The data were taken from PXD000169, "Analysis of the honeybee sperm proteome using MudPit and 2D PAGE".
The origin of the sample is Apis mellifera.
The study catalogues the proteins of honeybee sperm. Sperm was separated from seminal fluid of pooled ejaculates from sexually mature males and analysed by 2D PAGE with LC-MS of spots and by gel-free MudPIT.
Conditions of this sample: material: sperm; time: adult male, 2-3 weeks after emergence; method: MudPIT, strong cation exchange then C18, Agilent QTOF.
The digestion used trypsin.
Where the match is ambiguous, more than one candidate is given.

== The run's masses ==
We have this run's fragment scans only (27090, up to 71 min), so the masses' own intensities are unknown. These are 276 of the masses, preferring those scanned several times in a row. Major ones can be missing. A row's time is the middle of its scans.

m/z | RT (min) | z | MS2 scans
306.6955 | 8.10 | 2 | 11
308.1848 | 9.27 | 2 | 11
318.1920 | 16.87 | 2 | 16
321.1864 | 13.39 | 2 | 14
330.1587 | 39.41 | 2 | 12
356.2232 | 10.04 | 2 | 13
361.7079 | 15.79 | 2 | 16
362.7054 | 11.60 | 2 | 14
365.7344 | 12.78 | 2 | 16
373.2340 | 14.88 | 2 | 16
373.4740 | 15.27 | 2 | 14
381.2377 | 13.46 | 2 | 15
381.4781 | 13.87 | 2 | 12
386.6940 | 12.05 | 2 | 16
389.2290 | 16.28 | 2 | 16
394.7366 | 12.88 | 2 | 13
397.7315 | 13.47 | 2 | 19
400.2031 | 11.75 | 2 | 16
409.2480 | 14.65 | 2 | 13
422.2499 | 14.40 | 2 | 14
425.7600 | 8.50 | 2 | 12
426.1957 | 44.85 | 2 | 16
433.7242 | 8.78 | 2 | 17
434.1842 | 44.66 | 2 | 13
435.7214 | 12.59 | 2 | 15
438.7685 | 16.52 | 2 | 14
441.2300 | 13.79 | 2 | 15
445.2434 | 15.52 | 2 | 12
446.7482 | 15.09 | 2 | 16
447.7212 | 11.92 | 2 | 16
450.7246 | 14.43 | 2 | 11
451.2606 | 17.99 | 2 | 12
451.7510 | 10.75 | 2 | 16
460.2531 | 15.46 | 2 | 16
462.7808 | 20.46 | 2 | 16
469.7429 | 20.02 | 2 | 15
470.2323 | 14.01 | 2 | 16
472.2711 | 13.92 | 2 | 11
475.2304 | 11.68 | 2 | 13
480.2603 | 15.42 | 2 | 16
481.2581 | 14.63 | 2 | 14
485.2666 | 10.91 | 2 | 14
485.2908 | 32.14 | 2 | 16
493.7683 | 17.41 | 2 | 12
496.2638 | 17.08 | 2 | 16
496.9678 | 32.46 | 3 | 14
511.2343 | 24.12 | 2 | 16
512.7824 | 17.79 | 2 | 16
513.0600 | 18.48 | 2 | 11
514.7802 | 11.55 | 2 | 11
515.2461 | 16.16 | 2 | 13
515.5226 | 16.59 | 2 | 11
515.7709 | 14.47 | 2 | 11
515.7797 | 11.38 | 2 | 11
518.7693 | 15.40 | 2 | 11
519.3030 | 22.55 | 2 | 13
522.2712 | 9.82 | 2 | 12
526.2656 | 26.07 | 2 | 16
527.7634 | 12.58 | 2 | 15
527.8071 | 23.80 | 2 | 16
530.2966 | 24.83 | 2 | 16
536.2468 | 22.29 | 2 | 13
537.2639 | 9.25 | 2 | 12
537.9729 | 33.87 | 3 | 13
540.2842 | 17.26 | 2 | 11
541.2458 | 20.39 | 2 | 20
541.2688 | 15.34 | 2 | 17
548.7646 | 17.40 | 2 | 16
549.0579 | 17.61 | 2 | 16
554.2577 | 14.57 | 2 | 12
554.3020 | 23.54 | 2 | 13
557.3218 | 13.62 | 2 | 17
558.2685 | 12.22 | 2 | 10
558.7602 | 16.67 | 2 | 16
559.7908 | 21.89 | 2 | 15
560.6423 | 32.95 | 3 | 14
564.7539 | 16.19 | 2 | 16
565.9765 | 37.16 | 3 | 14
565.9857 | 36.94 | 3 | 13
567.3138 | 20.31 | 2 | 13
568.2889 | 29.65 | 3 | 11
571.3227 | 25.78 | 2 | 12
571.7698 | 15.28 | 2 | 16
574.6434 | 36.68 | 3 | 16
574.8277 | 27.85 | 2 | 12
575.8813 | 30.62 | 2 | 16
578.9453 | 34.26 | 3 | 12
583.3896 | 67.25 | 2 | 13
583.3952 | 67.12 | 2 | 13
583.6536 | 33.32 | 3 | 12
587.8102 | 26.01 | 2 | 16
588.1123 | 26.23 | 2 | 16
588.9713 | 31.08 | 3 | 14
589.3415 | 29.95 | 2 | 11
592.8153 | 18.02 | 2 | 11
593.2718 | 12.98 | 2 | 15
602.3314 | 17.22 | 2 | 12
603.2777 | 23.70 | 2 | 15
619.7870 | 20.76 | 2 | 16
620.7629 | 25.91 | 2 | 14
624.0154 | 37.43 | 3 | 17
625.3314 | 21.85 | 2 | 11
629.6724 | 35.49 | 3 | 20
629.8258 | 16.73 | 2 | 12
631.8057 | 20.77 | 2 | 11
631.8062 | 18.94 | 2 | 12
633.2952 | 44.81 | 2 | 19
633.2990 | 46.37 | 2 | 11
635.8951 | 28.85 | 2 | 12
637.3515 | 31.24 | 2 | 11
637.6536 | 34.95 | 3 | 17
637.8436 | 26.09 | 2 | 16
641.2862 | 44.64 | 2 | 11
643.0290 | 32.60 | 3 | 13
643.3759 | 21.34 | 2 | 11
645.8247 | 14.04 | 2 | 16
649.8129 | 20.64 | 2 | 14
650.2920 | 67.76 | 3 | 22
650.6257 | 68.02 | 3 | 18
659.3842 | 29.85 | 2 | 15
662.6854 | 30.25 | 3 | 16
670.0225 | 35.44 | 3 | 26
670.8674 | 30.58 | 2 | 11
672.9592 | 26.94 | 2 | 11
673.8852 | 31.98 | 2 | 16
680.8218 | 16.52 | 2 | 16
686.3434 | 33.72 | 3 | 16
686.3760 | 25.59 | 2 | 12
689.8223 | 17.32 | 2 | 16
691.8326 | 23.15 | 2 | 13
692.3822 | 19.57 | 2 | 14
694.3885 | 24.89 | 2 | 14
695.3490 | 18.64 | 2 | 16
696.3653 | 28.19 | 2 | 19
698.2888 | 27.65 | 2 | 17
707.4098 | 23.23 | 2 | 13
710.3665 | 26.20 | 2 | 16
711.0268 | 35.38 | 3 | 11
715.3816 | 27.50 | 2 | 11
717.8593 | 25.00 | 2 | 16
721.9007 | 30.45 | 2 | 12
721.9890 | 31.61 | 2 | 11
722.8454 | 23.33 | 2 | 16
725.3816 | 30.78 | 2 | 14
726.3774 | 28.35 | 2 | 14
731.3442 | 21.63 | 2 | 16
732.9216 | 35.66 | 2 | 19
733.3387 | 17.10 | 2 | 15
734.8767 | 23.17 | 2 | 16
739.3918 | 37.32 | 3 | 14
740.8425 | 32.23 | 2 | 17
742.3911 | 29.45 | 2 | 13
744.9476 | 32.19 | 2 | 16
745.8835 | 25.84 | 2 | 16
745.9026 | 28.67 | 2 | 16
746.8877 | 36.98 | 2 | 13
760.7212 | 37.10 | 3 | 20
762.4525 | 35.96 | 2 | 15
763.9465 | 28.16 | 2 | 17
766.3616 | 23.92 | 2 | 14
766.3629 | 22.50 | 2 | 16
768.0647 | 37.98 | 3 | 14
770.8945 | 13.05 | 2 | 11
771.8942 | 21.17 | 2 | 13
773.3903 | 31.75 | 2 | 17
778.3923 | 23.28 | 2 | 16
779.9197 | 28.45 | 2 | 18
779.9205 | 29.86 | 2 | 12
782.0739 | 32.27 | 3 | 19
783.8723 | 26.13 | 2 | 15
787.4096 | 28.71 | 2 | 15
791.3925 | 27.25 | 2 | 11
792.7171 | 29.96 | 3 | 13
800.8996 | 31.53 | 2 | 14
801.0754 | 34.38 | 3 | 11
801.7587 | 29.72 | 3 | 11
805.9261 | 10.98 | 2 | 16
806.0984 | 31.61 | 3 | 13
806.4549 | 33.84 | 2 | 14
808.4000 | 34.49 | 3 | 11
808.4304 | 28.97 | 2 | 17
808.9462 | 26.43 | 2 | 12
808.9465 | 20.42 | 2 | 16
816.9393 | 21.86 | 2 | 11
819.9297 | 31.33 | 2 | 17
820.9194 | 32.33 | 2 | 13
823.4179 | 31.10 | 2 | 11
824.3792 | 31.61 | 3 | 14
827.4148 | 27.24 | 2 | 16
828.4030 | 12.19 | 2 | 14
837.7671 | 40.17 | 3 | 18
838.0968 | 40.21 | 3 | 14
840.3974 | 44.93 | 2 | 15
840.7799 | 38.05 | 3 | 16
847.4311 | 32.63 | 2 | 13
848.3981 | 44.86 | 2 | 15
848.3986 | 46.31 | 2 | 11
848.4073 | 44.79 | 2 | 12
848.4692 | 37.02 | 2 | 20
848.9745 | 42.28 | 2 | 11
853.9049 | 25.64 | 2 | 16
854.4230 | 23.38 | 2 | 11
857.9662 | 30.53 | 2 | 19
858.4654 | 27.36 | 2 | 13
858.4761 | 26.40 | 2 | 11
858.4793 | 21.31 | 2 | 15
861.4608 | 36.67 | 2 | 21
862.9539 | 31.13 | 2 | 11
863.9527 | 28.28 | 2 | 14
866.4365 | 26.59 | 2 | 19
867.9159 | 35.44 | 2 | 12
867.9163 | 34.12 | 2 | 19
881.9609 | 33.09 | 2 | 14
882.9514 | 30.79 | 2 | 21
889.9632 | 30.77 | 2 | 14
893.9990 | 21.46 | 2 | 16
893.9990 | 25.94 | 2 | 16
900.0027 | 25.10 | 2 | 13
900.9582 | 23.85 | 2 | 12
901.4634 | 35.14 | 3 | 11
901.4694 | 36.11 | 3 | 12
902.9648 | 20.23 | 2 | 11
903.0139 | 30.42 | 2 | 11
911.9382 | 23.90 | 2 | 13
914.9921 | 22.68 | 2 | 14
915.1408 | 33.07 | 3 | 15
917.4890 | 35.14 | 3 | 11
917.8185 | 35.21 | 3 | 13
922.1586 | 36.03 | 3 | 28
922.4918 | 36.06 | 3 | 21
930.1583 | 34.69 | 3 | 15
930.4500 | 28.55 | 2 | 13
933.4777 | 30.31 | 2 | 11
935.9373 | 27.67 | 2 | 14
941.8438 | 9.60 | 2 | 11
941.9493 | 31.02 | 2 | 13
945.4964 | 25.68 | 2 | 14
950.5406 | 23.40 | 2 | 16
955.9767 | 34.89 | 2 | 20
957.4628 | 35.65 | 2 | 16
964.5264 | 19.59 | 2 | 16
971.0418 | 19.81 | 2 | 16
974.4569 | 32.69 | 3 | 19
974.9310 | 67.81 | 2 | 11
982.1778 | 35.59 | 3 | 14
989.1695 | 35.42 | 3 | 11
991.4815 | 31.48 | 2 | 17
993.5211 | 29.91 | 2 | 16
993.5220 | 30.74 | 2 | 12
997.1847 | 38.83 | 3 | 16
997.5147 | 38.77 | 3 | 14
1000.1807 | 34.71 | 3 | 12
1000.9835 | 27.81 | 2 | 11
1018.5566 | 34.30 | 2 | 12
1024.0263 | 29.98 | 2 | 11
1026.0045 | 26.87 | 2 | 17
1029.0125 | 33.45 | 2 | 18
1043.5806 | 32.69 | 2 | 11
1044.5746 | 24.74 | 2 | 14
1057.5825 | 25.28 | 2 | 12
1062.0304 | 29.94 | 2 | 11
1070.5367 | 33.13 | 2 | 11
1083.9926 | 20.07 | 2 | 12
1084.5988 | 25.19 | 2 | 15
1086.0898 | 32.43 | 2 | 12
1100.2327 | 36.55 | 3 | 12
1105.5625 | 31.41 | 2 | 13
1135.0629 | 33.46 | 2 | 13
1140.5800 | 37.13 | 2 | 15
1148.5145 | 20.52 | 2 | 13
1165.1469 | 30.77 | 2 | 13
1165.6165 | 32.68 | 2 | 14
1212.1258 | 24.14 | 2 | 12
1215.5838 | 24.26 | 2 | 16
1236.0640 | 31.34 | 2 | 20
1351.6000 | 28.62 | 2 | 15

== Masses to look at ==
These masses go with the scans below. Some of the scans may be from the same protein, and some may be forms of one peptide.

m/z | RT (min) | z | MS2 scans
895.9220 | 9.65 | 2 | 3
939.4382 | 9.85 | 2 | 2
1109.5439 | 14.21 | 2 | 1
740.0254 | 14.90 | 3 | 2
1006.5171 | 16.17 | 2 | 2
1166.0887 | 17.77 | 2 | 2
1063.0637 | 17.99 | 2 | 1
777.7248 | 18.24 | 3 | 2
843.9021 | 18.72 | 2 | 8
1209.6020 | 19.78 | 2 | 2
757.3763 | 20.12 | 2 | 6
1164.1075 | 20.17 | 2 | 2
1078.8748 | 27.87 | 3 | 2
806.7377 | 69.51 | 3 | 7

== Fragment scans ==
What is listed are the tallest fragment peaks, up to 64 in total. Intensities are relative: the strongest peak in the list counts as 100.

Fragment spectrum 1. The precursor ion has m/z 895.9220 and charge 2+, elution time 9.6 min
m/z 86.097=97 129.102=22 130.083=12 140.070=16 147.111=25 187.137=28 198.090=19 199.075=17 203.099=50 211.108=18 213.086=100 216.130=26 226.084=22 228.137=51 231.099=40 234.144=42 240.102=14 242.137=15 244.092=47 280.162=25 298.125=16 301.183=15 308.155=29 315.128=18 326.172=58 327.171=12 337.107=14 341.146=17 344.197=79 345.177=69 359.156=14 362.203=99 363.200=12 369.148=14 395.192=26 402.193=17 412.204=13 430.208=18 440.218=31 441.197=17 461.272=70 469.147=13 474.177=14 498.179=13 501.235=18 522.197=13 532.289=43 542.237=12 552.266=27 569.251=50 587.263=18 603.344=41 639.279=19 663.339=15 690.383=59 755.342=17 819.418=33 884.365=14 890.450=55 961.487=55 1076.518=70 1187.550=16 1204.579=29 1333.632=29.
Peptide call: ETLNEQDAAESAAVQSK
Confidence: 99%
From: Protein app1-like (LOC113219250, A0A7M7MU02)
Peaks accounted for:
m/z 147.111: y1
m/z 234.144: y2
m/z 362.203: y3
m/z 461.272: y4
m/z 603.344: y6
m/z 690.383: y7
m/z 819.418: y8
m/z 890.450: y9
m/z 961.487: y10
m/z 1076.518: y11
m/z 1204.579: y12
m/z 1333.632: y13
m/z 231.099: b2
m/z 587.263: b5
m/z 129.102: y1-H2O
m/z 130.083: y1-NH3
m/z 216.130: y2-H2O
m/z 344.197: y3-H2O
m/z 345.177: y3-NH3
m/z 1187.550: y12-NH3
m/z 213.086: b2-H2O
m/z 326.172: b3-H2O
m/z 440.218: b4-H2O
m/z 441.197: b4-NH3
m/z 569.251: b5-H2O
m/z 884.365: b8-NH3
m/z 203.099: a2
m/z 226.084: internal NE-H2O
m/z 228.137: internal LN
m/z 244.092: internal NE
m/z 315.128: internal QDA
m/z 359.156: internal AAES
m/z 86.097: immonium L/I
m/z 327.171: b3-H2O M+1
m/z 363.200: y3 M+1

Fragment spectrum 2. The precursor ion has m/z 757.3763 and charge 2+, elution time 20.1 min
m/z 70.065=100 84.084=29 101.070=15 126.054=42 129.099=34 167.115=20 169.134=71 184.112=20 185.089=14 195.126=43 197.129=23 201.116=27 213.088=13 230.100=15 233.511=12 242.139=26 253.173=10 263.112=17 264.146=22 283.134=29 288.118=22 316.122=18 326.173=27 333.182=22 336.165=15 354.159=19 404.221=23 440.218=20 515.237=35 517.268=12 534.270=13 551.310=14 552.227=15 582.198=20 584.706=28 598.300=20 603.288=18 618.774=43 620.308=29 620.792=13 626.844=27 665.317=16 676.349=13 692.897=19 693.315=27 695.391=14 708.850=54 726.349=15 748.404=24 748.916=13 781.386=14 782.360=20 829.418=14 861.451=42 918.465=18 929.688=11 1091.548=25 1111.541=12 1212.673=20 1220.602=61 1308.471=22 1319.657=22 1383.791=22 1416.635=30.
Peptide call: PPVEETQISEAASR
Confidence: 99%
From: Protein app1-like (LOC113219250, A0A7M7MU02)
Peaks accounted for:
m/z 333.182: y3
m/z 404.221: y4
m/z 620.308: y6
m/z 861.451: y8
m/z 1091.548: y10
m/z 1220.602: y11
m/z 1319.657: y12
m/z 708.850: y13 2+
m/z 781.386: b7
m/z 603.288: y6-NH3
m/z 534.270: b5-H2O
m/z 167.115: a2
m/z 748.404: p-H2O 2+
m/z 288.118: internal SEA
m/z 326.173: internal PVE
m/z 70.065: immonium P
m/z 101.070: immonium Q
m/z 748.916: p-H2O 2+ M+1

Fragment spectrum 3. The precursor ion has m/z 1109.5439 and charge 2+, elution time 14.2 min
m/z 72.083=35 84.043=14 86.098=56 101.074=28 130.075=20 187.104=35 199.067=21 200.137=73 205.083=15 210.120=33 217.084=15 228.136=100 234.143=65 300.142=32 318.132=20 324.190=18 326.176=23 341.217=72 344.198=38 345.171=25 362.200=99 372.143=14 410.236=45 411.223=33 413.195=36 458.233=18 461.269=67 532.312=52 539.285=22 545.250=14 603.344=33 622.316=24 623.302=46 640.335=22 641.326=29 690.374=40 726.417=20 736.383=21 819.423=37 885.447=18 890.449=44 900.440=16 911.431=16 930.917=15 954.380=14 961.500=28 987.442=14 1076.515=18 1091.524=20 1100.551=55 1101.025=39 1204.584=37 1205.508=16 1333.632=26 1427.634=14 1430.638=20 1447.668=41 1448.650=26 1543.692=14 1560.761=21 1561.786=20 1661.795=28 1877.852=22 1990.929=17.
Compared with scan 1, this peptide measures about 427.24 Da heavier. Shared peaks include that scan's y6, y7, y8, y9, y10, y11, y12 and y13.
Peptide call: QVISETLNEQDAAESAAVQSK
Confidence: 99%
From: Protein app1-like (LOC113219250, A0A7M7MU02)
Peaks accounted for:
m/z 234.143: y2
m/z 362.200: y3
m/z 461.269: y4
m/z 532.312: y5
m/z 603.344: y6
m/z 690.374: y7
m/z 819.423: y8
m/z 890.449: y9
m/z 961.500: y10
m/z 1076.515: y11
m/z 1204.584: y12
m/z 1333.632: y13
m/z 1447.668: y14
m/z 1560.761: y15
m/z 1661.795: y16
m/z 1877.852: y18
m/z 1990.929: y19
m/z 228.136: b2
m/z 341.217: b3
m/z 885.447: b8
m/z 344.198: y3-H2O
m/z 345.171: y3-NH3
m/z 1430.638: y14-NH3
m/z 1543.692: y15-NH3
m/z 930.917: y18-NH3 2+
m/z 987.442: y19-NH3 2+
m/z 210.120: b2-H2O
m/z 324.190: b3-NH3
m/z 410.236: b4-H2O
m/z 411.223: b4-NH3
m/z 539.285: b5-H2O
m/z 640.335: b6-H2O
m/z 641.326: b6-NH3
m/z 101.074: a1
m/z 200.137: a2
m/z 1100.551: p-H2O 2+
m/z 1101.025: p-NH3 2+
m/z 199.067: internal SE-H2O
m/z 217.084: internal SE
m/z 318.132: internal SET
m/z 72.083: immonium V
m/z 84.043: immonium E-H2O
m/z 86.098: immonium L/I
m/z 1448.650: y14 M+1
m/z 1561.786: y15 M+1

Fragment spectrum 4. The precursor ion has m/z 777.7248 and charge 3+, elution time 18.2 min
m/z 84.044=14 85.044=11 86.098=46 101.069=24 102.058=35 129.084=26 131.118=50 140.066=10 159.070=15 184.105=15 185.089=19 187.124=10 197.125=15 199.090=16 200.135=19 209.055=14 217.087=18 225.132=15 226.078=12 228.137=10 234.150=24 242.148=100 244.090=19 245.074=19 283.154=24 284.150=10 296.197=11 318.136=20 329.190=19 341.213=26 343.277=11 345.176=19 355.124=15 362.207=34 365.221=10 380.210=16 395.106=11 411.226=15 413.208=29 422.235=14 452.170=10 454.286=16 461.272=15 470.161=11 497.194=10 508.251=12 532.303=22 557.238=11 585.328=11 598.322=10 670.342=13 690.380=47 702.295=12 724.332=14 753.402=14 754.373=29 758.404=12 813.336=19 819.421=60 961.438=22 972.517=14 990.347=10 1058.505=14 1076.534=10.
Relative to scan 3, the neutral mass is about 113.08 Da heavier. The peaks in common include that scan's y2, y3, y4, y5, y7, y8 and y11. Shifted by that mass: that scan's b2 to 341.213 (b3 here), b3 to 454.286 (b4 here).
Peptide call: IQVISETLNEQDAAESAAVQSK
Confidence: 99%
From: Protein app1-like (LOC113219250, A0A7M7MU02)
Peaks accounted for:
m/z 234.150: y2
m/z 362.207: y3
m/z 461.272: y4
m/z 532.303: y5
m/z 690.380: y7
m/z 819.421: y8
m/z 1076.534: y11
m/z 724.332: y14 2+
m/z 242.148: b2
m/z 341.213: b3
m/z 454.286: b4
m/z 345.176: y3-NH3
m/z 585.328: y6-H2O
m/z 1058.505: y11-H2O
m/z 225.132: b2-NH3
m/z 753.402: b7-H2O
m/z 754.373: b7-NH3
m/z 217.087: internal SE
m/z 226.078: internal NE-H2O
m/z 228.137: internal QV
m/z 244.090: internal NE
m/z 84.044: immonium E-H2O
m/z 86.098: immonium L/I
m/z 101.069: immonium Q

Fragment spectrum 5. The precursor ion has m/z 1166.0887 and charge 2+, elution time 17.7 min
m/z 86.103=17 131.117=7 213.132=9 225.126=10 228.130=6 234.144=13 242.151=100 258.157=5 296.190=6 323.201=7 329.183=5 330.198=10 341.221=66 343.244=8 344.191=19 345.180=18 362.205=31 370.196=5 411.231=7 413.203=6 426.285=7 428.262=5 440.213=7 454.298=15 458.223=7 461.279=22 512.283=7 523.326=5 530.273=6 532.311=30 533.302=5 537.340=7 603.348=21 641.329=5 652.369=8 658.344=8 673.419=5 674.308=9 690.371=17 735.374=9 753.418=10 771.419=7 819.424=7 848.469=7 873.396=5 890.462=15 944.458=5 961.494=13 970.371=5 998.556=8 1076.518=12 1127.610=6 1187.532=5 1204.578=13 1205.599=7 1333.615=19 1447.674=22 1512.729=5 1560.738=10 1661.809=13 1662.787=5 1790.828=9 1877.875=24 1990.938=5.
Same neutral mass as scan 4, in a different charge state. Shared peaks include that scan's b4, y2, y3, y4, y5, y7, y8 and y11.
Peptide call: IQVISETLNEQDAAESAAVQSK
Confidence: 99%
From: Protein app1-like (LOC113219250, A0A7M7MU02)
Peaks accounted for:
m/z 234.144: y2
m/z 362.205: y3
m/z 461.279: y4
m/z 532.311: y5
m/z 603.348: y6
m/z 690.371: y7
m/z 819.424: y8
m/z 890.462: y9
m/z 961.494: y10
m/z 1076.518: y11
m/z 1204.578: y12
m/z 1333.615: y13
m/z 1447.674: y14
m/z 1560.738: y15
m/z 1661.809: y16
m/z 1790.828: y17
m/z 1877.875: y18
m/z 1990.938: y19
m/z 242.151: b2
m/z 341.221: b3
m/z 454.298: b4
m/z 771.419: b7
m/z 998.556: b9
m/z 1127.610: b10
m/z 1512.729: b14
m/z 344.191: y3-H2O
m/z 345.180: y3-NH3
m/z 944.458: y10-NH3
m/z 1187.532: y12-NH3
m/z 225.126: b2-NH3
m/z 323.201: b3-H2O
m/z 523.326: b5-H2O
m/z 652.369: b6-H2O
m/z 753.418: b7-H2O
m/z 228.130: internal QV
m/z 329.183: internal TLN
m/z 458.223: internal ETLN
m/z 1205.599: y12 M+1
m/z 1662.787: y16 M+1

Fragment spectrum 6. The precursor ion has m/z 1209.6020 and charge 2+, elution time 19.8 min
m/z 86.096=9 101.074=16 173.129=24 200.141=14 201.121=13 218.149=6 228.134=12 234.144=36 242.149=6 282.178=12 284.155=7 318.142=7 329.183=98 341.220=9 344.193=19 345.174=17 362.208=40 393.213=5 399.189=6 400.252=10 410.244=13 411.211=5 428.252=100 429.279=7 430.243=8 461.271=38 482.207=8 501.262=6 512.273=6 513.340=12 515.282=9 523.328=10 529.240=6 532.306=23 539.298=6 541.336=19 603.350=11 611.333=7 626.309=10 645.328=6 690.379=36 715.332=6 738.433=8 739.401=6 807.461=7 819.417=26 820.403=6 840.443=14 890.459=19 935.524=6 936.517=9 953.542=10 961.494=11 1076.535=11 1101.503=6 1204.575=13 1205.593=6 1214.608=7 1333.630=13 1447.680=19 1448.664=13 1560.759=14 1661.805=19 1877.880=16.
Compared with scan 5, this peptide measures about 87.03 Da heavier. Recurring here: scan 5's y10, y11, y12, y13, y14, y15, y16 and y18. Moved by the same mass: that scan's b2 to 329.183 (b3 here), b3 to 428.252 (b4 here), b4 to 541.336 (b5 here).
Peptide call: SIQVISETLNEQDAAESAAVQSK
Confidence: 99%
From: Protein app1-like (LOC113219250, A0A7M7MU02)
Peaks accounted for:
m/z 234.144: y2
m/z 362.208: y3
m/z 461.271: y4
m/z 532.306: y5
m/z 603.350: y6
m/z 690.379: y7
m/z 819.417: y8
m/z 890.459: y9
m/z 961.494: y10
m/z 1076.535: y11
m/z 1204.575: y12
m/z 1333.630: y13
m/z 1447.680: y14
m/z 1560.759: y15
m/z 1661.805: y16
m/z 1877.880: y18
m/z 201.121: b2
m/z 329.183: b3
m/z 428.252: b4
m/z 541.336: b5
m/z 1214.608: b11
m/z 344.193: y3-H2O
m/z 345.174: y3-NH3
m/z 515.282: y5-NH3
m/z 715.332: y14-H2O 2+
m/z 410.244: b4-H2O
m/z 523.328: b5-H2O
m/z 611.333: b6-NH3
m/z 739.401: b7-H2O
m/z 840.443: b8-H2O
m/z 953.542: b9-H2O
m/z 173.129: a2
m/z 400.252: a4
m/z 513.340: a5
m/z 200.141: internal QV-CO
m/z 228.134: internal QV
m/z 242.149: internal IQ
m/z 341.220: internal IQV
m/z 86.096: immonium L/I
m/z 101.074: immonium Q
m/z 1205.593: y12 M+1
m/z 1448.664: y14 M+1

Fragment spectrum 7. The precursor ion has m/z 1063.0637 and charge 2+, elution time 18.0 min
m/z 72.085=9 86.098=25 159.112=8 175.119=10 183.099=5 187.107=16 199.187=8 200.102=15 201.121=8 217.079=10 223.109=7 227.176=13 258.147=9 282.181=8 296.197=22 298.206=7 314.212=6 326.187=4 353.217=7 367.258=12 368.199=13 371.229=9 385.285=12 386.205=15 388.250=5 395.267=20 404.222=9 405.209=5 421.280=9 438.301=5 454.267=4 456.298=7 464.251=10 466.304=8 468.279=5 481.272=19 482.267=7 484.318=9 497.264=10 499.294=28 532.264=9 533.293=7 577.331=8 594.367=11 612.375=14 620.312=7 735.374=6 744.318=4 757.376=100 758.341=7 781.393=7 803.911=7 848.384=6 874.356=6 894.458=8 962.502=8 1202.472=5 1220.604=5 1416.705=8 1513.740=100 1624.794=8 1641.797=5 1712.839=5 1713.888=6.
Relative to scan 2, the neutral mass is about 611.37 Da heavier. Shared peaks include scan 2's y4, y6 and y11.
Peptide call: IISVAQPPVEETQISEAASR
Confidence: 99%
From: Protein app1-like (LOC113219250, A0A7M7MU02)
Peaks accounted for:
m/z 175.119: y1
m/z 404.222: y4
m/z 620.312: y6
m/z 962.502: y9
m/z 1220.604: y11
m/z 1416.705: y13
m/z 1513.740: y14
m/z 757.376: y14 2+
m/z 1641.797: y15
m/z 1712.839: y16
m/z 227.176: b2
m/z 314.212: b3
m/z 484.318: b5
m/z 612.375: b6
m/z 386.205: y4-H2O
m/z 1624.794: y15-NH3
m/z 848.384: y16-NH3 2+
m/z 296.197: b3-H2O
m/z 395.267: b4-H2O
m/z 466.304: b5-H2O
m/z 594.367: b6-H2O
m/z 199.187: a2
m/z 159.112: internal SV-CO
m/z 187.107: internal SV
m/z 200.102: internal AQ
m/z 201.121: internal IS
m/z 217.079: internal SE
m/z 258.147: internal SVA
m/z 371.229: internal ISVA
m/z 86.098: immonium L/I

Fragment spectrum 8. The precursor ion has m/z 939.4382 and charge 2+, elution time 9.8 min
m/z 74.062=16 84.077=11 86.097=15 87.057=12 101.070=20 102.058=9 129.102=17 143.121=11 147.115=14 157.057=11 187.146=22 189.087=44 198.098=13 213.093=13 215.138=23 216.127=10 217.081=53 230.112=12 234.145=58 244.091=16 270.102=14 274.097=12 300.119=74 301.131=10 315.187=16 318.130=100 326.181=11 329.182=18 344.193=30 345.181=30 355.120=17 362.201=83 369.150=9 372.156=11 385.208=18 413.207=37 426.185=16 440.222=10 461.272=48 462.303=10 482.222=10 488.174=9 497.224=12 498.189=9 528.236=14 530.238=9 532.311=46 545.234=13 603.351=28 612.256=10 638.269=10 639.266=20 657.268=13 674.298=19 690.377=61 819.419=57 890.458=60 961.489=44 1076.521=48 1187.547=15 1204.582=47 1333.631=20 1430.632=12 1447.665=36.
Against scan 1, the neutral mass is about 87.03 Da heavier. The peaks in common include scan 1's y6, y7, y8, y9, y10, y11, y12 and y13. Moved by the same mass: that scan's b2 to 318.130 (b3 here), b5 to 674.298 (b6 here).
Peptide call: SETLNEQDAAESAAVQSK
Confidence: 99%
From: Protein app1-like (LOC113219250, A0A7M7MU02)
Peaks accounted for:
m/z 147.115: y1
m/z 234.145: y2
m/z 362.201: y3
m/z 461.272: y4
m/z 532.311: y5
m/z 603.351: y6
m/z 690.377: y7
m/z 819.419: y8
m/z 890.458: y9
m/z 961.489: y10
m/z 1076.521: y11
m/z 1204.582: y12
m/z 1333.631: y13
m/z 1447.665: y14
m/z 217.081: b2
m/z 318.130: b3
m/z 674.298: b6
m/z 129.102: y1-H2O
m/z 344.193: y3-H2O
m/z 345.181: y3-NH3
m/z 1187.547: y12-NH3
m/z 1430.632: y14-NH3
m/z 300.119: b3-H2O
m/z 413.207: b4-H2O
m/z 528.236: b5-NH3
m/z 657.268: b6-NH3
m/z 189.087: a2
m/z 187.146: internal TL-CO
m/z 215.138: internal TL
m/z 230.112: internal SAA
m/z 244.091: internal NE
m/z 329.182: internal TLN
m/z 372.156: internal NEQ
m/z 74.062: immonium T
m/z 86.097: immonium L/I
m/z 87.057: immonium N
m/z 101.070: immonium Q
m/z 102.058: immonium E

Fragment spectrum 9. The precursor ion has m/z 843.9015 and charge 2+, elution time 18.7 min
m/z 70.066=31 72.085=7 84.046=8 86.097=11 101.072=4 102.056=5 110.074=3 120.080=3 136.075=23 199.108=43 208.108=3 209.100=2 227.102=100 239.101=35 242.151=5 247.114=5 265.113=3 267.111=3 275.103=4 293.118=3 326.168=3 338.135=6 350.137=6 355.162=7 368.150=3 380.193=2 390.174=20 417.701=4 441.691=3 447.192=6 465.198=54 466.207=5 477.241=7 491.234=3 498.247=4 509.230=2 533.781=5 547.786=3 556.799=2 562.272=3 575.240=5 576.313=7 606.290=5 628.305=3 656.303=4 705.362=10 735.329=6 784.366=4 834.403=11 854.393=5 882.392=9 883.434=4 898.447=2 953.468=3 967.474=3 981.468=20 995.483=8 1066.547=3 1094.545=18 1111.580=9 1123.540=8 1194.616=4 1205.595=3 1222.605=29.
Peptide call: VPELHEEFLQPEYG
Confidence: 99%
From: Protein app1-like (LOC113219250, A0A7M7MU02)
Peaks accounted for:
m/z 239.101: y2
m/z 368.150: y3
m/z 465.198: y4
m/z 326.168: b3
m/z 576.313: b5
m/z 705.362: b6
m/z 834.403: b7
m/z 417.701: b7 2+
m/z 981.468: b8
m/z 491.234: b8 2+
m/z 1094.545: b9
m/z 547.786: b9 2+
m/z 1222.605: b10
m/z 350.137: y3-H2O
m/z 447.192: y4-H2O
m/z 575.240: y5-H2O
m/z 1205.595: b10-NH3
m/z 953.468: a8
m/z 1066.547: a9
m/z 1194.616: a10
m/z 199.108: internal PE-CO
m/z 227.102: internal PE
m/z 242.151: internal LQ
m/z 265.113: internal EY-CO
m/z 267.111: internal HE
m/z 275.103: internal EY-H2O
m/z 293.118: internal EY
m/z 355.162: internal QPE
m/z 380.193: internal ELH
m/z 477.241: internal PELH
m/z 509.230: internal ELHE
m/z 606.290: internal PELHE
m/z 735.329: internal PELHEE
m/z 70.066: immonium P
m/z 84.046: immonium E-H2O
m/z 86.097: immonium L/I
m/z 101.072: immonium Q
m/z 102.056: immonium E
m/z 110.074: immonium H
m/z 120.080: immonium F
m/z 136.075: immonium Y
m/z 466.207: y4 M+1

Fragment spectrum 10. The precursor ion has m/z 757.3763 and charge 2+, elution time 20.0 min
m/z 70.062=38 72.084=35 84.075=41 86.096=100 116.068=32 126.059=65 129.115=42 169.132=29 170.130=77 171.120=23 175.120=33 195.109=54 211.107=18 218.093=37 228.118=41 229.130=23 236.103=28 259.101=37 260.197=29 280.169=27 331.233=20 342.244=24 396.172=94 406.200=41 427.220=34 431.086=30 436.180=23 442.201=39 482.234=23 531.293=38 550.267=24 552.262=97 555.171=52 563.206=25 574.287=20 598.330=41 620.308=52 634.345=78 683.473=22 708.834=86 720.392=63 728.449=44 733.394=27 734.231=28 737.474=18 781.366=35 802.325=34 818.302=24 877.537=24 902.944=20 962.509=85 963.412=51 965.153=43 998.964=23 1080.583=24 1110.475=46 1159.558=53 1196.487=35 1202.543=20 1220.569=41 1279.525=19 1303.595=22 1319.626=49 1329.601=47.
Against scan 7, this peptide measures about 611.37 Da lighter. Shared peaks include scan 7's y1, y6 and y9.
Peptide call: PPVEETQISEAASR
Confidence: 99%
From: Protein app1-like (LOC113219250, A0A7M7MU02)
Peaks accounted for:
m/z 175.120: y1
m/z 620.308: y6
m/z 733.394: y7
m/z 962.509: y9
m/z 1220.569: y11
m/z 1319.626: y12
m/z 708.834: y13 2+
m/z 195.109: b2
m/z 552.262: b5
m/z 781.366: b7
m/z 1202.543: y11-H2O
m/z 70.062: immonium P
m/z 86.096: immonium L/I
m/z 129.115: immonium R

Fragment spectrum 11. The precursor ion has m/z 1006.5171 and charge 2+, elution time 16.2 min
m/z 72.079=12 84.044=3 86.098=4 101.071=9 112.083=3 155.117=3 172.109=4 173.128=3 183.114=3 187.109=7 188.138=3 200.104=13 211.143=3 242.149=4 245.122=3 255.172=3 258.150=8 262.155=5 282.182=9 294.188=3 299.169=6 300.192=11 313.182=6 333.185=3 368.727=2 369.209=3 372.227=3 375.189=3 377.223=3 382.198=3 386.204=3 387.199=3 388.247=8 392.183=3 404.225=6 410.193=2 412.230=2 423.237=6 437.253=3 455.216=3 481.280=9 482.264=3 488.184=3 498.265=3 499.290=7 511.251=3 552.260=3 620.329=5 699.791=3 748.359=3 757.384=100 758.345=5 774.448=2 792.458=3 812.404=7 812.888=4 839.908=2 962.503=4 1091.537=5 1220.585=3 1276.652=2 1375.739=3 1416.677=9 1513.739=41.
Against scan 7, the neutral mass is about 113.09 Da lighter. Shared peaks include that scan's y4, y9, y11, y13, y14 and y14 2+. Shifted by that mass: scan 7's b6 to 499.290 (b5 here).
Peptide call: ISVAQPPVEETQISEAASR
Confidence: 99%
From: Protein app1-like (LOC113219250, A0A7M7MU02)
Peaks accounted for:
m/z 262.155: y2
m/z 333.185: y3
m/z 404.225: y4
m/z 962.503: y9
m/z 1091.537: y10
m/z 1220.585: y11
m/z 1416.677: y13
m/z 1513.739: y14
m/z 757.384: y14 2+
m/z 300.192: b3
m/z 499.290: b5
m/z 792.458: b8
m/z 245.122: y2-NH3
m/z 386.204: y4-H2O
m/z 387.199: y4-NH3
m/z 748.359: y14-H2O 2+
m/z 812.404: y15-H2O 2+
m/z 812.888: y15-NH3 2+
m/z 183.114: b2-H2O
m/z 282.182: b3-H2O
m/z 481.280: b5-H2O
m/z 482.264: b5-NH3
m/z 774.448: b8-H2O
m/z 1375.739: b13-NH3
m/z 173.128: a2
m/z 172.109: internal AQ-CO
m/z 187.109: internal SV
m/z 200.104: internal AQ
m/z 242.149: internal QI
m/z 258.150: internal SVA
m/z 299.169: internal VAQ
m/z 455.216: internal PVEE
m/z 552.260: internal PPVEE
m/z 72.079: immonium V
m/z 84.044: immonium E-H2O
m/z 86.098: immonium L/I
m/z 101.071: immonium Q

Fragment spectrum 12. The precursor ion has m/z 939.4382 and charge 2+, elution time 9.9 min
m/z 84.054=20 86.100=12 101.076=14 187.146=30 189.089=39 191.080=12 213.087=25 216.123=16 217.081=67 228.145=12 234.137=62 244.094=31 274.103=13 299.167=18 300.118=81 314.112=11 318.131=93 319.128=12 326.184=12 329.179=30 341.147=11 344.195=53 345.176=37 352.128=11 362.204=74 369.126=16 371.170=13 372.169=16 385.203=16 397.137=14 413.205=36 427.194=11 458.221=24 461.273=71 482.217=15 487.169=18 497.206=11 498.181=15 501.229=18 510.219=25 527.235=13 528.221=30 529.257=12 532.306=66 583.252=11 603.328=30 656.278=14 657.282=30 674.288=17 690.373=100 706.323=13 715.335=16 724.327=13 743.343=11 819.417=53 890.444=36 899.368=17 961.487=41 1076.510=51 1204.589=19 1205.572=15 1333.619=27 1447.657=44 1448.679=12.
Same precursor as scan 8 and at about the same time. Recurring here: scan 8's y7, y8, y9, y10, y11, y12, y13 and y14.
Peptide call: SETLNEQDAAESAAVQSK
Confidence: 99%
From: Protein app1-like (LOC113219250, A0A7M7MU02)
Peaks accounted for:
m/z 234.137: y2
m/z 362.204: y3
m/z 461.273: y4
m/z 532.306: y5
m/z 603.328: y6
m/z 690.373: y7
m/z 819.417: y8
m/z 890.444: y9
m/z 961.487: y10
m/z 1076.510: y11
m/z 1204.589: y12
m/z 1333.619: y13
m/z 1447.657: y14
m/z 724.327: y14 2+
m/z 217.081: b2
m/z 318.131: b3
m/z 674.288: b6
m/z 344.195: y3-H2O
m/z 345.176: y3-NH3
m/z 715.335: y14-H2O 2+
m/z 300.118: b3-H2O
m/z 413.205: b4-H2O
m/z 527.235: b5-H2O
m/z 528.221: b5-NH3
m/z 656.278: b6-H2O
m/z 657.282: b6-NH3
m/z 899.368: b8-H2O
m/z 189.089: a2
m/z 244.094: internal NE
m/z 299.167: internal AVQ
m/z 329.179: internal TLN
m/z 458.221: internal ETLN
m/z 487.169: internal NEQD
m/z 319.128: b3 M+1
m/z 1448.679: y14 M+1

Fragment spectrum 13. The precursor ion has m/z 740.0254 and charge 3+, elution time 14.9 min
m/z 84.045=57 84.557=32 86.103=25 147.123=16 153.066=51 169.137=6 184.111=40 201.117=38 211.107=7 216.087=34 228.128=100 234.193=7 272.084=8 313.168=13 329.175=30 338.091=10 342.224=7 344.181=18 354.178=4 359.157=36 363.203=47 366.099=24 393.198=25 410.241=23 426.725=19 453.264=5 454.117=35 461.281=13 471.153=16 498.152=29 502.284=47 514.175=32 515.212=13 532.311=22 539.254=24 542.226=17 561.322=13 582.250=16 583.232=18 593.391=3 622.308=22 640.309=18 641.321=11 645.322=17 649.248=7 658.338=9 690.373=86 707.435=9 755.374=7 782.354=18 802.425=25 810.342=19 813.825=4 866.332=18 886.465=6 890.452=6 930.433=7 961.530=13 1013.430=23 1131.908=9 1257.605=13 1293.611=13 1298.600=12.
Same neutral mass as scan 3, at another charge. The peaks in common include that scan's y5, y7 and y9.
Peptide call: QVISETLNEQDAAESAAVQSK
Confidence: 90%
From: Protein app1-like (LOC113219250, A0A7M7MU02)
Peaks accounted for:
m/z 461.281: y4
m/z 532.311: y5
m/z 690.373: y7
m/z 890.452: y9
m/z 961.530: y10
m/z 228.128: b2
m/z 658.338: b6
m/z 1257.605: b11
m/z 344.181: y3-H2O
m/z 802.425: y8-NH3
m/z 930.433: y18-H2O 2+
m/z 211.107: b2-NH3
m/z 410.241: b4-H2O
m/z 640.309: b6-H2O
m/z 641.321: b6-NH3
m/z 359.157: internal AAES
m/z 84.045: immonium E-H2O

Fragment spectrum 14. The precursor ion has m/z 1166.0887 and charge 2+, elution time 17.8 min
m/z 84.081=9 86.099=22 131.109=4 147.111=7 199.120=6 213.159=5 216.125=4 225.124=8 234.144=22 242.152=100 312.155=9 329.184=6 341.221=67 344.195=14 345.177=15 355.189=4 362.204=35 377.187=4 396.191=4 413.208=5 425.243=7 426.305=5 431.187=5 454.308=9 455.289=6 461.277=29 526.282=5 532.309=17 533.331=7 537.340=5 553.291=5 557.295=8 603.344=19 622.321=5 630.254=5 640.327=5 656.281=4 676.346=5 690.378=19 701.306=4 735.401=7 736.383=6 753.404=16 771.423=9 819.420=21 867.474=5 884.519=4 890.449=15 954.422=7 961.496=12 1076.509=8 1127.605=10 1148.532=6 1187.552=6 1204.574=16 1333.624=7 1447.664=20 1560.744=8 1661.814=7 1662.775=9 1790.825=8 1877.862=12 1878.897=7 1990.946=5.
The same precursor as scan 5 and at about the same time. Recurring here: that scan's y12, y13, y14, y15, y16, y17, y18 and y19.
Peptide call: IQVISETLNEQDAAESAAVQSK
Confidence: 99%
From: Protein app1-like (LOC113219250, A0A7M7MU02)
Peaks accounted for:
m/z 147.111: y1
m/z 234.144: y2
m/z 362.204: y3
m/z 461.277: y4
m/z 532.309: y5
m/z 603.344: y6
m/z 690.378: y7
m/z 819.420: y8
m/z 890.449: y9
m/z 961.496: y10
m/z 1076.509: y11
m/z 1204.574: y12
m/z 1333.624: y13
m/z 1447.664: y14
m/z 1560.744: y15
m/z 1661.814: y16
m/z 1790.825: y17
m/z 1877.862: y18
m/z 1990.946: y19
m/z 242.152: b2
m/z 341.221: b3
m/z 454.308: b4
m/z 771.423: b7
m/z 884.519: b8
m/z 1127.605: b10
m/z 344.195: y3-H2O
m/z 345.177: y3-NH3
m/z 1187.552: y12-NH3
m/z 225.124: b2-NH3
m/z 753.404: b7-H2O
m/z 867.474: b8-NH3
m/z 426.305: a4
m/z 213.159: internal VI
m/z 329.184: internal TLN
m/z 84.081: immonium K-NH3
m/z 86.099: immonium L/I

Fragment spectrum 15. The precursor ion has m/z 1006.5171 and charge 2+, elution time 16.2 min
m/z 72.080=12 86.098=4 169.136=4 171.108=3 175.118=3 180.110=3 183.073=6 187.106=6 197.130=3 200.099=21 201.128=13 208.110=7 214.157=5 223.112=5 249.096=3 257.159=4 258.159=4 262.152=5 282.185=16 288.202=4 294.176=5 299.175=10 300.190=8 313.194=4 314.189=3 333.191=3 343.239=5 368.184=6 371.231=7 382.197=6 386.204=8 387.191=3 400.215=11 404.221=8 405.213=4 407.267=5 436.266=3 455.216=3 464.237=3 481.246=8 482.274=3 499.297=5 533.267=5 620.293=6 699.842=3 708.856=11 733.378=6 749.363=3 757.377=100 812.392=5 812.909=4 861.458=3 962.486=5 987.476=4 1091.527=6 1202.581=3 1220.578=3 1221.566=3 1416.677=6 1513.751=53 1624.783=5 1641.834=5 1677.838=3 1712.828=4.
The same precursor as scan 11 and at about the same time. The peaks in common include that scan's y3, y4, y9, y10, y11, y13, y14 and y14 2+.
Peptide call: ISVAQPPVEETQISEAASR
Confidence: 99%
From: Protein app1-like (LOC113219250, A0A7M7MU02)
Peaks accounted for:
m/z 175.118: y1
m/z 262.152: y2
m/z 333.191: y3
m/z 404.221: y4
m/z 533.267: y5
m/z 620.293: y6
m/z 733.378: y7
m/z 861.458: y8
m/z 962.486: y9
m/z 1091.527: y10
m/z 1220.578: y11
m/z 1416.677: y13
m/z 708.856: y13 2+
m/z 1513.751: y14
m/z 757.377: y14 2+
m/z 1641.834: y15
m/z 1712.828: y16
m/z 201.128: b2
m/z 300.190: b3
m/z 371.231: b4
m/z 499.297: b5
m/z 386.204: y4-H2O
m/z 387.191: y4-NH3
m/z 1202.581: y11-H2O
m/z 699.842: y13-H2O 2+
m/z 1624.783: y15-NH3
m/z 812.392: y15-H2O 2+
m/z 812.909: y15-NH3 2+
m/z 282.185: b3-H2O
m/z 482.274: b5-NH3
m/z 343.239: a4
m/z 169.136: internal PV-CO
m/z 187.106: internal SV
m/z 197.130: internal PV
m/z 200.099: internal AQ
m/z 294.176: internal PPV
m/z 299.175: internal VAQ
m/z 455.216: internal PVEE
m/z 72.080: immonium V
m/z 86.098: immonium L/I
m/z 1221.566: y11 M+1

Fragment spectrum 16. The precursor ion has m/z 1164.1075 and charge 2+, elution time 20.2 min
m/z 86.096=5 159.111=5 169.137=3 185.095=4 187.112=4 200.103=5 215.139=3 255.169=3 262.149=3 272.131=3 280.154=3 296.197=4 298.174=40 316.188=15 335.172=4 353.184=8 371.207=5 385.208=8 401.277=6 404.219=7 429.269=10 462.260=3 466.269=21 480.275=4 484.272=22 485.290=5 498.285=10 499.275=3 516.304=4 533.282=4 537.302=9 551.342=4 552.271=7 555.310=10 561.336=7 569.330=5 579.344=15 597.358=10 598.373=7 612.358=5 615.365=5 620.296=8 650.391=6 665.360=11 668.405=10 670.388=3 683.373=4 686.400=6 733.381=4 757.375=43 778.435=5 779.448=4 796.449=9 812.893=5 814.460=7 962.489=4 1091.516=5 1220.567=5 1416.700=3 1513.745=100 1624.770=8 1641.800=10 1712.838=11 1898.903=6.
Relative to scan 7, this peptide measures about 202.09 Da heavier. Recurring here: scan 7's y4, y9, y13, y14, y14 2+, y15 and y16. Shifted by that mass: scan 7's b2 to 429.269 (b4 here), b3 to 516.304 (b5 here), b5 to 686.400 (b7 here), b6 to 814.460 (b8 here).
Peptide call: TTIISVAQPPVEETQISEAASR
Confidence: 99%
From: Protein app1-like (LOC113219250, A0A7M7MU02)
Peaks accounted for:
m/z 262.149: y2
m/z 404.219: y4
m/z 620.296: y6
m/z 733.381: y7
m/z 962.489: y9
m/z 1091.516: y10
m/z 1220.567: y11
m/z 1416.700: y13
m/z 1513.745: y14
m/z 757.375: y14 2+
m/z 1641.800: y15
m/z 1712.838: y16
m/z 1898.903: y18
m/z 316.188: b3
m/z 429.269: b4
m/z 516.304: b5
m/z 615.365: b6
m/z 686.400: b7
m/z 814.460: b8
m/z 1624.770: y15-NH3
m/z 812.893: y15-NH3 2+
m/z 185.095: b2-H2O
m/z 298.174: b3-H2O
m/z 498.285: b5-H2O
m/z 597.358: b6-H2O
m/z 668.405: b7-H2O
m/z 796.449: b8-H2O
m/z 401.277: a4
m/z 200.103: internal AQ
m/z 215.139: internal TI
m/z 552.271: internal PPVEE
m/z 86.096: immonium L/I

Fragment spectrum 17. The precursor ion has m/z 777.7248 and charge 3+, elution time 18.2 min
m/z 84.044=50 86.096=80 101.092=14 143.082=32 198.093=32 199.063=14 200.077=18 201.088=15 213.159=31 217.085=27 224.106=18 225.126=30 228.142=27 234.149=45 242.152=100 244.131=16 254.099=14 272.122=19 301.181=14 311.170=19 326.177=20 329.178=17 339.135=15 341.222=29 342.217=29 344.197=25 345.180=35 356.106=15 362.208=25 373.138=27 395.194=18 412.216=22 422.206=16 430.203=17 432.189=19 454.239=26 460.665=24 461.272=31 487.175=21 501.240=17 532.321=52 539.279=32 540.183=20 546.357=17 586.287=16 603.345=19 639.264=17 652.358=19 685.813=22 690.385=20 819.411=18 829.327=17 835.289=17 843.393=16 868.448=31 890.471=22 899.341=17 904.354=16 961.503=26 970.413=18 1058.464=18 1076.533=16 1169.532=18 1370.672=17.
The same precursor as scan 4 and at about the same time. Recurring here: that scan's b2, b3, y2, y3, y4, y7, y8 and y11.
Peptide call: IQVISETLNEQDAAESAAVQSK
Confidence: 99%
From: Protein app1-like (LOC113219250, A0A7M7MU02)
Peaks accounted for:
m/z 234.149: y2
m/z 362.208: y3
m/z 461.272: y4
m/z 532.321: y5
m/z 603.345: y6
m/z 690.385: y7
m/z 819.411: y8
m/z 890.471: y9
m/z 961.503: y10
m/z 1076.533: y11
m/z 242.152: b2
m/z 341.222: b3
m/z 1370.672: b12
m/z 344.197: y3-H2O
m/z 345.180: y3-NH3
m/z 225.126: b2-NH3
m/z 652.358: b6-H2O
m/z 272.122: internal AAE
m/z 373.138: internal EQD
m/z 84.044: immonium E-H2O
m/z 86.096: immonium L/I

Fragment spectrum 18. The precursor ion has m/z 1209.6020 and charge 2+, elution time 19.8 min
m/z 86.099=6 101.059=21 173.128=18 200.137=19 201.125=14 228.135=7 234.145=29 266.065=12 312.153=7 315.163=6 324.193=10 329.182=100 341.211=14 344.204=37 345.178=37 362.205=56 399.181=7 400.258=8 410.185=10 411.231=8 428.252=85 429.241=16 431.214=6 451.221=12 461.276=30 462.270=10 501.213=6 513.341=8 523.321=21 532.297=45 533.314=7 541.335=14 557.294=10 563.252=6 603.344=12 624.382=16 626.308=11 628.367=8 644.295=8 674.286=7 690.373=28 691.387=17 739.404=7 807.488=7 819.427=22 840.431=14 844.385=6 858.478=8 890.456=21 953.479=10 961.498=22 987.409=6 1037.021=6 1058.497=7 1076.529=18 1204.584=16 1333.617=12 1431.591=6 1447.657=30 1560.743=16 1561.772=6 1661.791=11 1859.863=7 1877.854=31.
Same precursor as scan 6 and at about the same time. Recurring here: that scan's y10, y11, y12, y13, y14, y15, y16 and y18.
Peptide call: SIQVISETLNEQDAAESAAVQSK
Confidence: 99%
From: Protein app1-like (LOC113219250, A0A7M7MU02)
Peaks accounted for:
m/z 234.145: y2
m/z 362.205: y3
m/z 461.276: y4
m/z 532.297: y5
m/z 603.344: y6
m/z 690.373: y7
m/z 819.427: y8
m/z 890.456: y9
m/z 961.498: y10
m/z 1076.529: y11
m/z 1204.584: y12
m/z 1333.617: y13
m/z 1447.657: y14
m/z 1560.743: y15
m/z 1661.791: y16
m/z 1877.854: y18
m/z 201.125: b2
m/z 329.182: b3
m/z 428.252: b4
m/z 541.335: b5
m/z 628.367: b6
m/z 858.478: b8
m/z 344.204: y3-H2O
m/z 345.178: y3-NH3
m/z 1058.497: y11-H2O
m/z 1859.863: y18-H2O
m/z 1037.021: y20-NH3 2+
m/z 312.153: b3-NH3
m/z 411.231: b4-NH3
m/z 523.321: b5-H2O
m/z 739.404: b7-H2O
m/z 840.431: b8-H2O
m/z 173.128: a2
m/z 400.258: a4
m/z 513.341: a5
m/z 200.137: internal QV-CO
m/z 228.135: internal QV
m/z 315.163: internal VQS
m/z 429.241: internal VISE
m/z 431.214: internal ISET
m/z 86.099: immonium L/I
m/z 691.387: y7 M+1
m/z 1561.772: y15 M+1

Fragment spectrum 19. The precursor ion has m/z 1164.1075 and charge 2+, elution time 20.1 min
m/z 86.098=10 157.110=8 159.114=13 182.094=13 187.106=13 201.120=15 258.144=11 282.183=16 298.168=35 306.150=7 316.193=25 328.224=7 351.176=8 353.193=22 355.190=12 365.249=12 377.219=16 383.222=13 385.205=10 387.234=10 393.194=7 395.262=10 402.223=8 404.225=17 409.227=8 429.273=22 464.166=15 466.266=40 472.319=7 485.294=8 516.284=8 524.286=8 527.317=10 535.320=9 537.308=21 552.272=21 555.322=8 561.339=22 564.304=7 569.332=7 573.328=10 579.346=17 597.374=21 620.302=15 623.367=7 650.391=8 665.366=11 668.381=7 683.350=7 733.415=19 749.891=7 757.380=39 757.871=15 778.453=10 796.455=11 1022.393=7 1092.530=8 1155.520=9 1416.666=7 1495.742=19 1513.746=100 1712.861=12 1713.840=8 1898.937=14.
The same precursor as scan 16 and at about the same time. Recurring here: scan 16's b3, b4, y4, y6, y14, y14 2+, y16 and y18.
Peptide call: TTIISVAQPPVEETQISEAASR
Confidence: 90%
From: Protein app1-like (LOC113219250, A0A7M7MU02)
Peaks accounted for:
m/z 404.225: y4
m/z 620.302: y6
m/z 1416.666: y13
m/z 1513.746: y14
m/z 757.380: y14 2+
m/z 1712.861: y16
m/z 1898.937: y18
m/z 316.193: b3
m/z 429.273: b4
m/z 157.110: y1-H2O
m/z 1495.742: y14-H2O
m/z 298.168: b3-H2O
m/z 597.374: b6-H2O
m/z 668.381: b7-H2O
m/z 796.455: b8-H2O
m/z 258.144: internal SVA
m/z 328.224: internal TII
m/z 552.272: internal PPVEE
m/z 86.098: immonium L/I
m/z 757.871: y14 2+ M+1
m/z 1713.840: y16 M+1

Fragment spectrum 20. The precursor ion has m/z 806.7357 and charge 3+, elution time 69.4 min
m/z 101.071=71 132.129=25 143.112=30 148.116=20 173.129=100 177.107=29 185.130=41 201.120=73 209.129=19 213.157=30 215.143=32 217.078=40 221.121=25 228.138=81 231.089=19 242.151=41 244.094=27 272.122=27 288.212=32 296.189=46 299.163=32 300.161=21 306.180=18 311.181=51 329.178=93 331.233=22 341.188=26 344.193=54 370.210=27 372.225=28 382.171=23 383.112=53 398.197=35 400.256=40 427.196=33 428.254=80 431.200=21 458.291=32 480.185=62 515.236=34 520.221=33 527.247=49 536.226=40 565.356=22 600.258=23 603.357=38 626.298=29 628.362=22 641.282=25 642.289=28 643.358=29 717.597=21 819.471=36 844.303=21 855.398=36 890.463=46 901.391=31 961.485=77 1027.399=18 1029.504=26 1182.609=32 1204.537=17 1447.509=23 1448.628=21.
The same neutral mass as scan 6, in a different charge state, but 50 min later. The peaks in common include that scan's b2, b3, b4, y6, y9 and y10.
Peptide call: SIQVISETLNEQDAAESAAVQSK
Confidence: 90%
From: Protein app1-like (LOC113219250, A0A7M7MU02)
Peaks accounted for:
m/z 603.357: y6
m/z 890.463: y9
m/z 961.485: y10
m/z 1204.537: y12
m/z 201.120: b2
m/z 329.178: b3
m/z 428.254: b4
m/z 628.362: b6
m/z 344.193: y3-H2O
m/z 311.181: b3-H2O
m/z 173.129: a2
m/z 400.256: a4
m/z 242.151: internal AAV
m/z 272.122: internal AAE
m/z 370.210: internal AAVQ
m/z 101.071: immonium Q

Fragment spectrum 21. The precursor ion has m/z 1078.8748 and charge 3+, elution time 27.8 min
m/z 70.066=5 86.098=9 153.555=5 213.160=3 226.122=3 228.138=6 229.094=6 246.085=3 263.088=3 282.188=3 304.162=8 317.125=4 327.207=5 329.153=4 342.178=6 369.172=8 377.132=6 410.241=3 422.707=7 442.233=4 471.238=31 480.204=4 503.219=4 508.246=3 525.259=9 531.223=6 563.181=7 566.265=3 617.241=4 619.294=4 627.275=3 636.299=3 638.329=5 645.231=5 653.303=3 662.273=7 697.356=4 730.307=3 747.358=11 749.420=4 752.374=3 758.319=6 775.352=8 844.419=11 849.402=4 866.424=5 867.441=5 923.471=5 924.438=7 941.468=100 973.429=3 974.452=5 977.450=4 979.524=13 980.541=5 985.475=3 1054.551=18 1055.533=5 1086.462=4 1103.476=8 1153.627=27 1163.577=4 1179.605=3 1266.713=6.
Peptide call: MMNADVIQAEPVGDGVINNIVIPPGAVSEER
Confidence: 99%
From: Protein app1-like (LOC113219250, A0A7M7MU02)
Peaks accounted for:
m/z 304.162: y2
m/z 619.294: y5
m/z 747.358: y7
m/z 844.419: y8
m/z 422.707: y8 2+
m/z 941.468: y9
m/z 471.238: y9 2+
m/z 1054.551: y10
m/z 1153.627: y11
m/z 1266.713: y12
m/z 263.088: b2
m/z 377.132: b3
m/z 563.181: b5
m/z 662.273: b6
m/z 775.352: b7
m/z 974.452: b9
m/z 1103.476: b10
m/z 503.219: y4-NH3
m/z 923.471: y9-H2O
m/z 924.438: y9-NH3
m/z 645.231: b6-NH3
m/z 758.319: b7-NH3
m/z 1086.462: b10-NH3
m/z 213.160: internal VI
m/z 226.122: internal PGA
m/z 228.138: internal IN
m/z 229.094: internal NN
m/z 317.125: internal MNA
m/z 327.207: internal VIN
m/z 342.178: internal INN
m/z 369.172: internal PVGD
m/z 442.233: internal IQAE
m/z 525.259: internal PVGDGV
m/z 70.066: immonium P
m/z 86.098: immonium L/I

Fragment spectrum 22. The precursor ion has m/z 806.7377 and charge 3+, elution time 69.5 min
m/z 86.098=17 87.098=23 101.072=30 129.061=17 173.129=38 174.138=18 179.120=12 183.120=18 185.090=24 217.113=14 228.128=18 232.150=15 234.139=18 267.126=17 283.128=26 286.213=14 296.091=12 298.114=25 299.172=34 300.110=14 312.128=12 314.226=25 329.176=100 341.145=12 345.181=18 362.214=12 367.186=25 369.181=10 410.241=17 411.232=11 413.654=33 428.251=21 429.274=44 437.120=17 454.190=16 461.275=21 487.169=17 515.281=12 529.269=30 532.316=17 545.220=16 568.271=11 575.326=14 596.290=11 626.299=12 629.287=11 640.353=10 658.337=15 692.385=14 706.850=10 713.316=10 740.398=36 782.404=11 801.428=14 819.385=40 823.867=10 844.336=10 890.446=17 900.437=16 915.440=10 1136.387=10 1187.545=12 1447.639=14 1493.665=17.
Same neutral mass as scan 6, at another charge, but 50 min later. Shared peaks include that scan's b3, b4, y2, y3, y4, y5 and y9.
Peptide call: SIQVISETLNEQDAAESAAVQSK
Confidence: 90%
From: Protein app1-like (LOC113219250, A0A7M7MU02)
Peaks accounted for:
m/z 234.139: y2
m/z 362.214: y3
m/z 461.275: y4
m/z 532.316: y5
m/z 819.385: y8
m/z 890.446: y9
m/z 1447.639: y14
m/z 329.176: b3
m/z 428.251: b4
m/z 217.113: y2-NH3
m/z 345.181: y3-NH3
m/z 515.281: y5-NH3
m/z 801.428: y8-H2O
m/z 1187.545: y12-NH3
m/z 183.120: b2-H2O
m/z 410.241: b4-H2O
m/z 411.232: b4-NH3
m/z 740.398: b7-NH3
m/z 173.129: a2
m/z 299.172: internal AVQ
m/z 487.169: internal NEQD
m/z 86.098: immonium L/I
m/z 101.072: immonium Q

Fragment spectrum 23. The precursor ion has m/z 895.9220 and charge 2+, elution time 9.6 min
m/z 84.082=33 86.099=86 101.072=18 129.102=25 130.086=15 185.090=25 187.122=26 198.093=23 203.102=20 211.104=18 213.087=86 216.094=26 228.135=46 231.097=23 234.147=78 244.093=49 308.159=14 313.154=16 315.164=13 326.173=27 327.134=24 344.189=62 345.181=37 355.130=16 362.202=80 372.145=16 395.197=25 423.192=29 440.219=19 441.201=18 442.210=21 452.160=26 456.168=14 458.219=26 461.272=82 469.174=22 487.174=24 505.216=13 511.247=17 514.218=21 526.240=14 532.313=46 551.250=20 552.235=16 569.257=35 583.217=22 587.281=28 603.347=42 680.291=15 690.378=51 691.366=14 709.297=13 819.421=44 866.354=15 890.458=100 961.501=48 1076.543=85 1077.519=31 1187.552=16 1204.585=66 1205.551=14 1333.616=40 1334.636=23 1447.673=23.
The same precursor as scan 1 and at about the same time. Recurring here: scan 1's y6, y7, y8, y9, y10, y11, y12 and y13.
Peptide call: ETLNEQDAAESAAVQSK
Confidence: 99%
From: Protein app1-like (LOC113219250, A0A7M7MU02)
Peaks accounted for:
m/z 234.147: y2
m/z 362.202: y3
m/z 461.272: y4
m/z 532.313: y5
m/z 603.347: y6
m/z 690.378: y7
m/z 819.421: y8
m/z 890.458: y9
m/z 961.501: y10
m/z 1076.543: y11
m/z 1204.585: y12
m/z 1333.616: y13
m/z 1447.673: y14
m/z 231.097: b2
m/z 344.189: b3
m/z 458.219: b4
m/z 587.281: b5
m/z 129.102: y1-H2O
m/z 130.086: y1-NH3
m/z 345.181: y3-NH3
m/z 1187.552: y12-NH3
m/z 213.087: b2-H2O
m/z 326.173: b3-H2O
m/z 440.219: b4-H2O
m/z 441.201: b4-NH3
m/z 569.257: b5-H2O
m/z 203.102: a2
m/z 216.094: internal QS
m/z 228.135: internal LN
m/z 244.093: internal NE
m/z 315.164: internal VQS
m/z 487.174: internal NEQD
m/z 84.082: immonium K-NH3
m/z 86.099: immonium L/I
m/z 101.072: immonium Q
m/z 1334.636: y13 M+1

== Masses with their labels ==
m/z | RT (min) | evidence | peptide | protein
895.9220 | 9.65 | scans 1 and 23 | ETLNEQDAAESAAVQSK | Protein app1-like (A0A7M7MU02)
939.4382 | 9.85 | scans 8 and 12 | SETLNEQDAAESAAVQSK | Protein app1-like (A0A7M7MU02)
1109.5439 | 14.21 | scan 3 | QVISETLNEQDAAESAAVQSK | Protein app1-like (A0A7M7MU02)
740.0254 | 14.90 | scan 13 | QVISETLNEQDAAESAAVQSK | Protein app1-like (A0A7M7MU02)
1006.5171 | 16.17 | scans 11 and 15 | ISVAQPPVEETQISEAASR | Protein app1-like (A0A7M7MU02)
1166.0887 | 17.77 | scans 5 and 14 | IQVISETLNEQDAAESAAVQSK | Protein app1-like (A0A7M7MU02)
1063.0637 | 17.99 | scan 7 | IISVAQPPVEETQISEAASR | Protein app1-like (A0A7M7MU02)
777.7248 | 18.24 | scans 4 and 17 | IQVISETLNEQDAAESAAVQSK | Protein app1-like (A0A7M7MU02)
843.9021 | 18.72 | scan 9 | VPELHEEFLQPEYG | Protein app1-like (A0A7M7MU02)
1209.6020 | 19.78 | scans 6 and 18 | SIQVISETLNEQDAAESAAVQSK | Protein app1-like (A0A7M7MU02)
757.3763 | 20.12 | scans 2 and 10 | PPVEETQISEAASR | Protein app1-like (A0A7M7MU02)
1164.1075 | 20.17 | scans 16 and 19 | TTIISVAQPPVEETQISEAASR | Protein app1-like (A0A7M7MU02)
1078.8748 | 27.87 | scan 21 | MMNADVIQAEPVGDGVINNIVIPPGAVSEER | Protein app1-like (A0A7M7MU02)
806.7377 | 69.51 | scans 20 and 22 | SIQVISETLNEQDAAESAAVQSK | Protein app1-like (A0A7M7MU02)

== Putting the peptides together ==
- Scans 1, 2, 3, 4, 5, 6, 7, 8, 9, 10, 11, 12, 13, 14, 15, 16, 17, 18, 19, 20, 21, 22 and 23: 11 peptides of Protein app1-like (LOC113219250, A0A7M7MU02). These scans cover residues 160-235 and 291-304 of its 456 residues.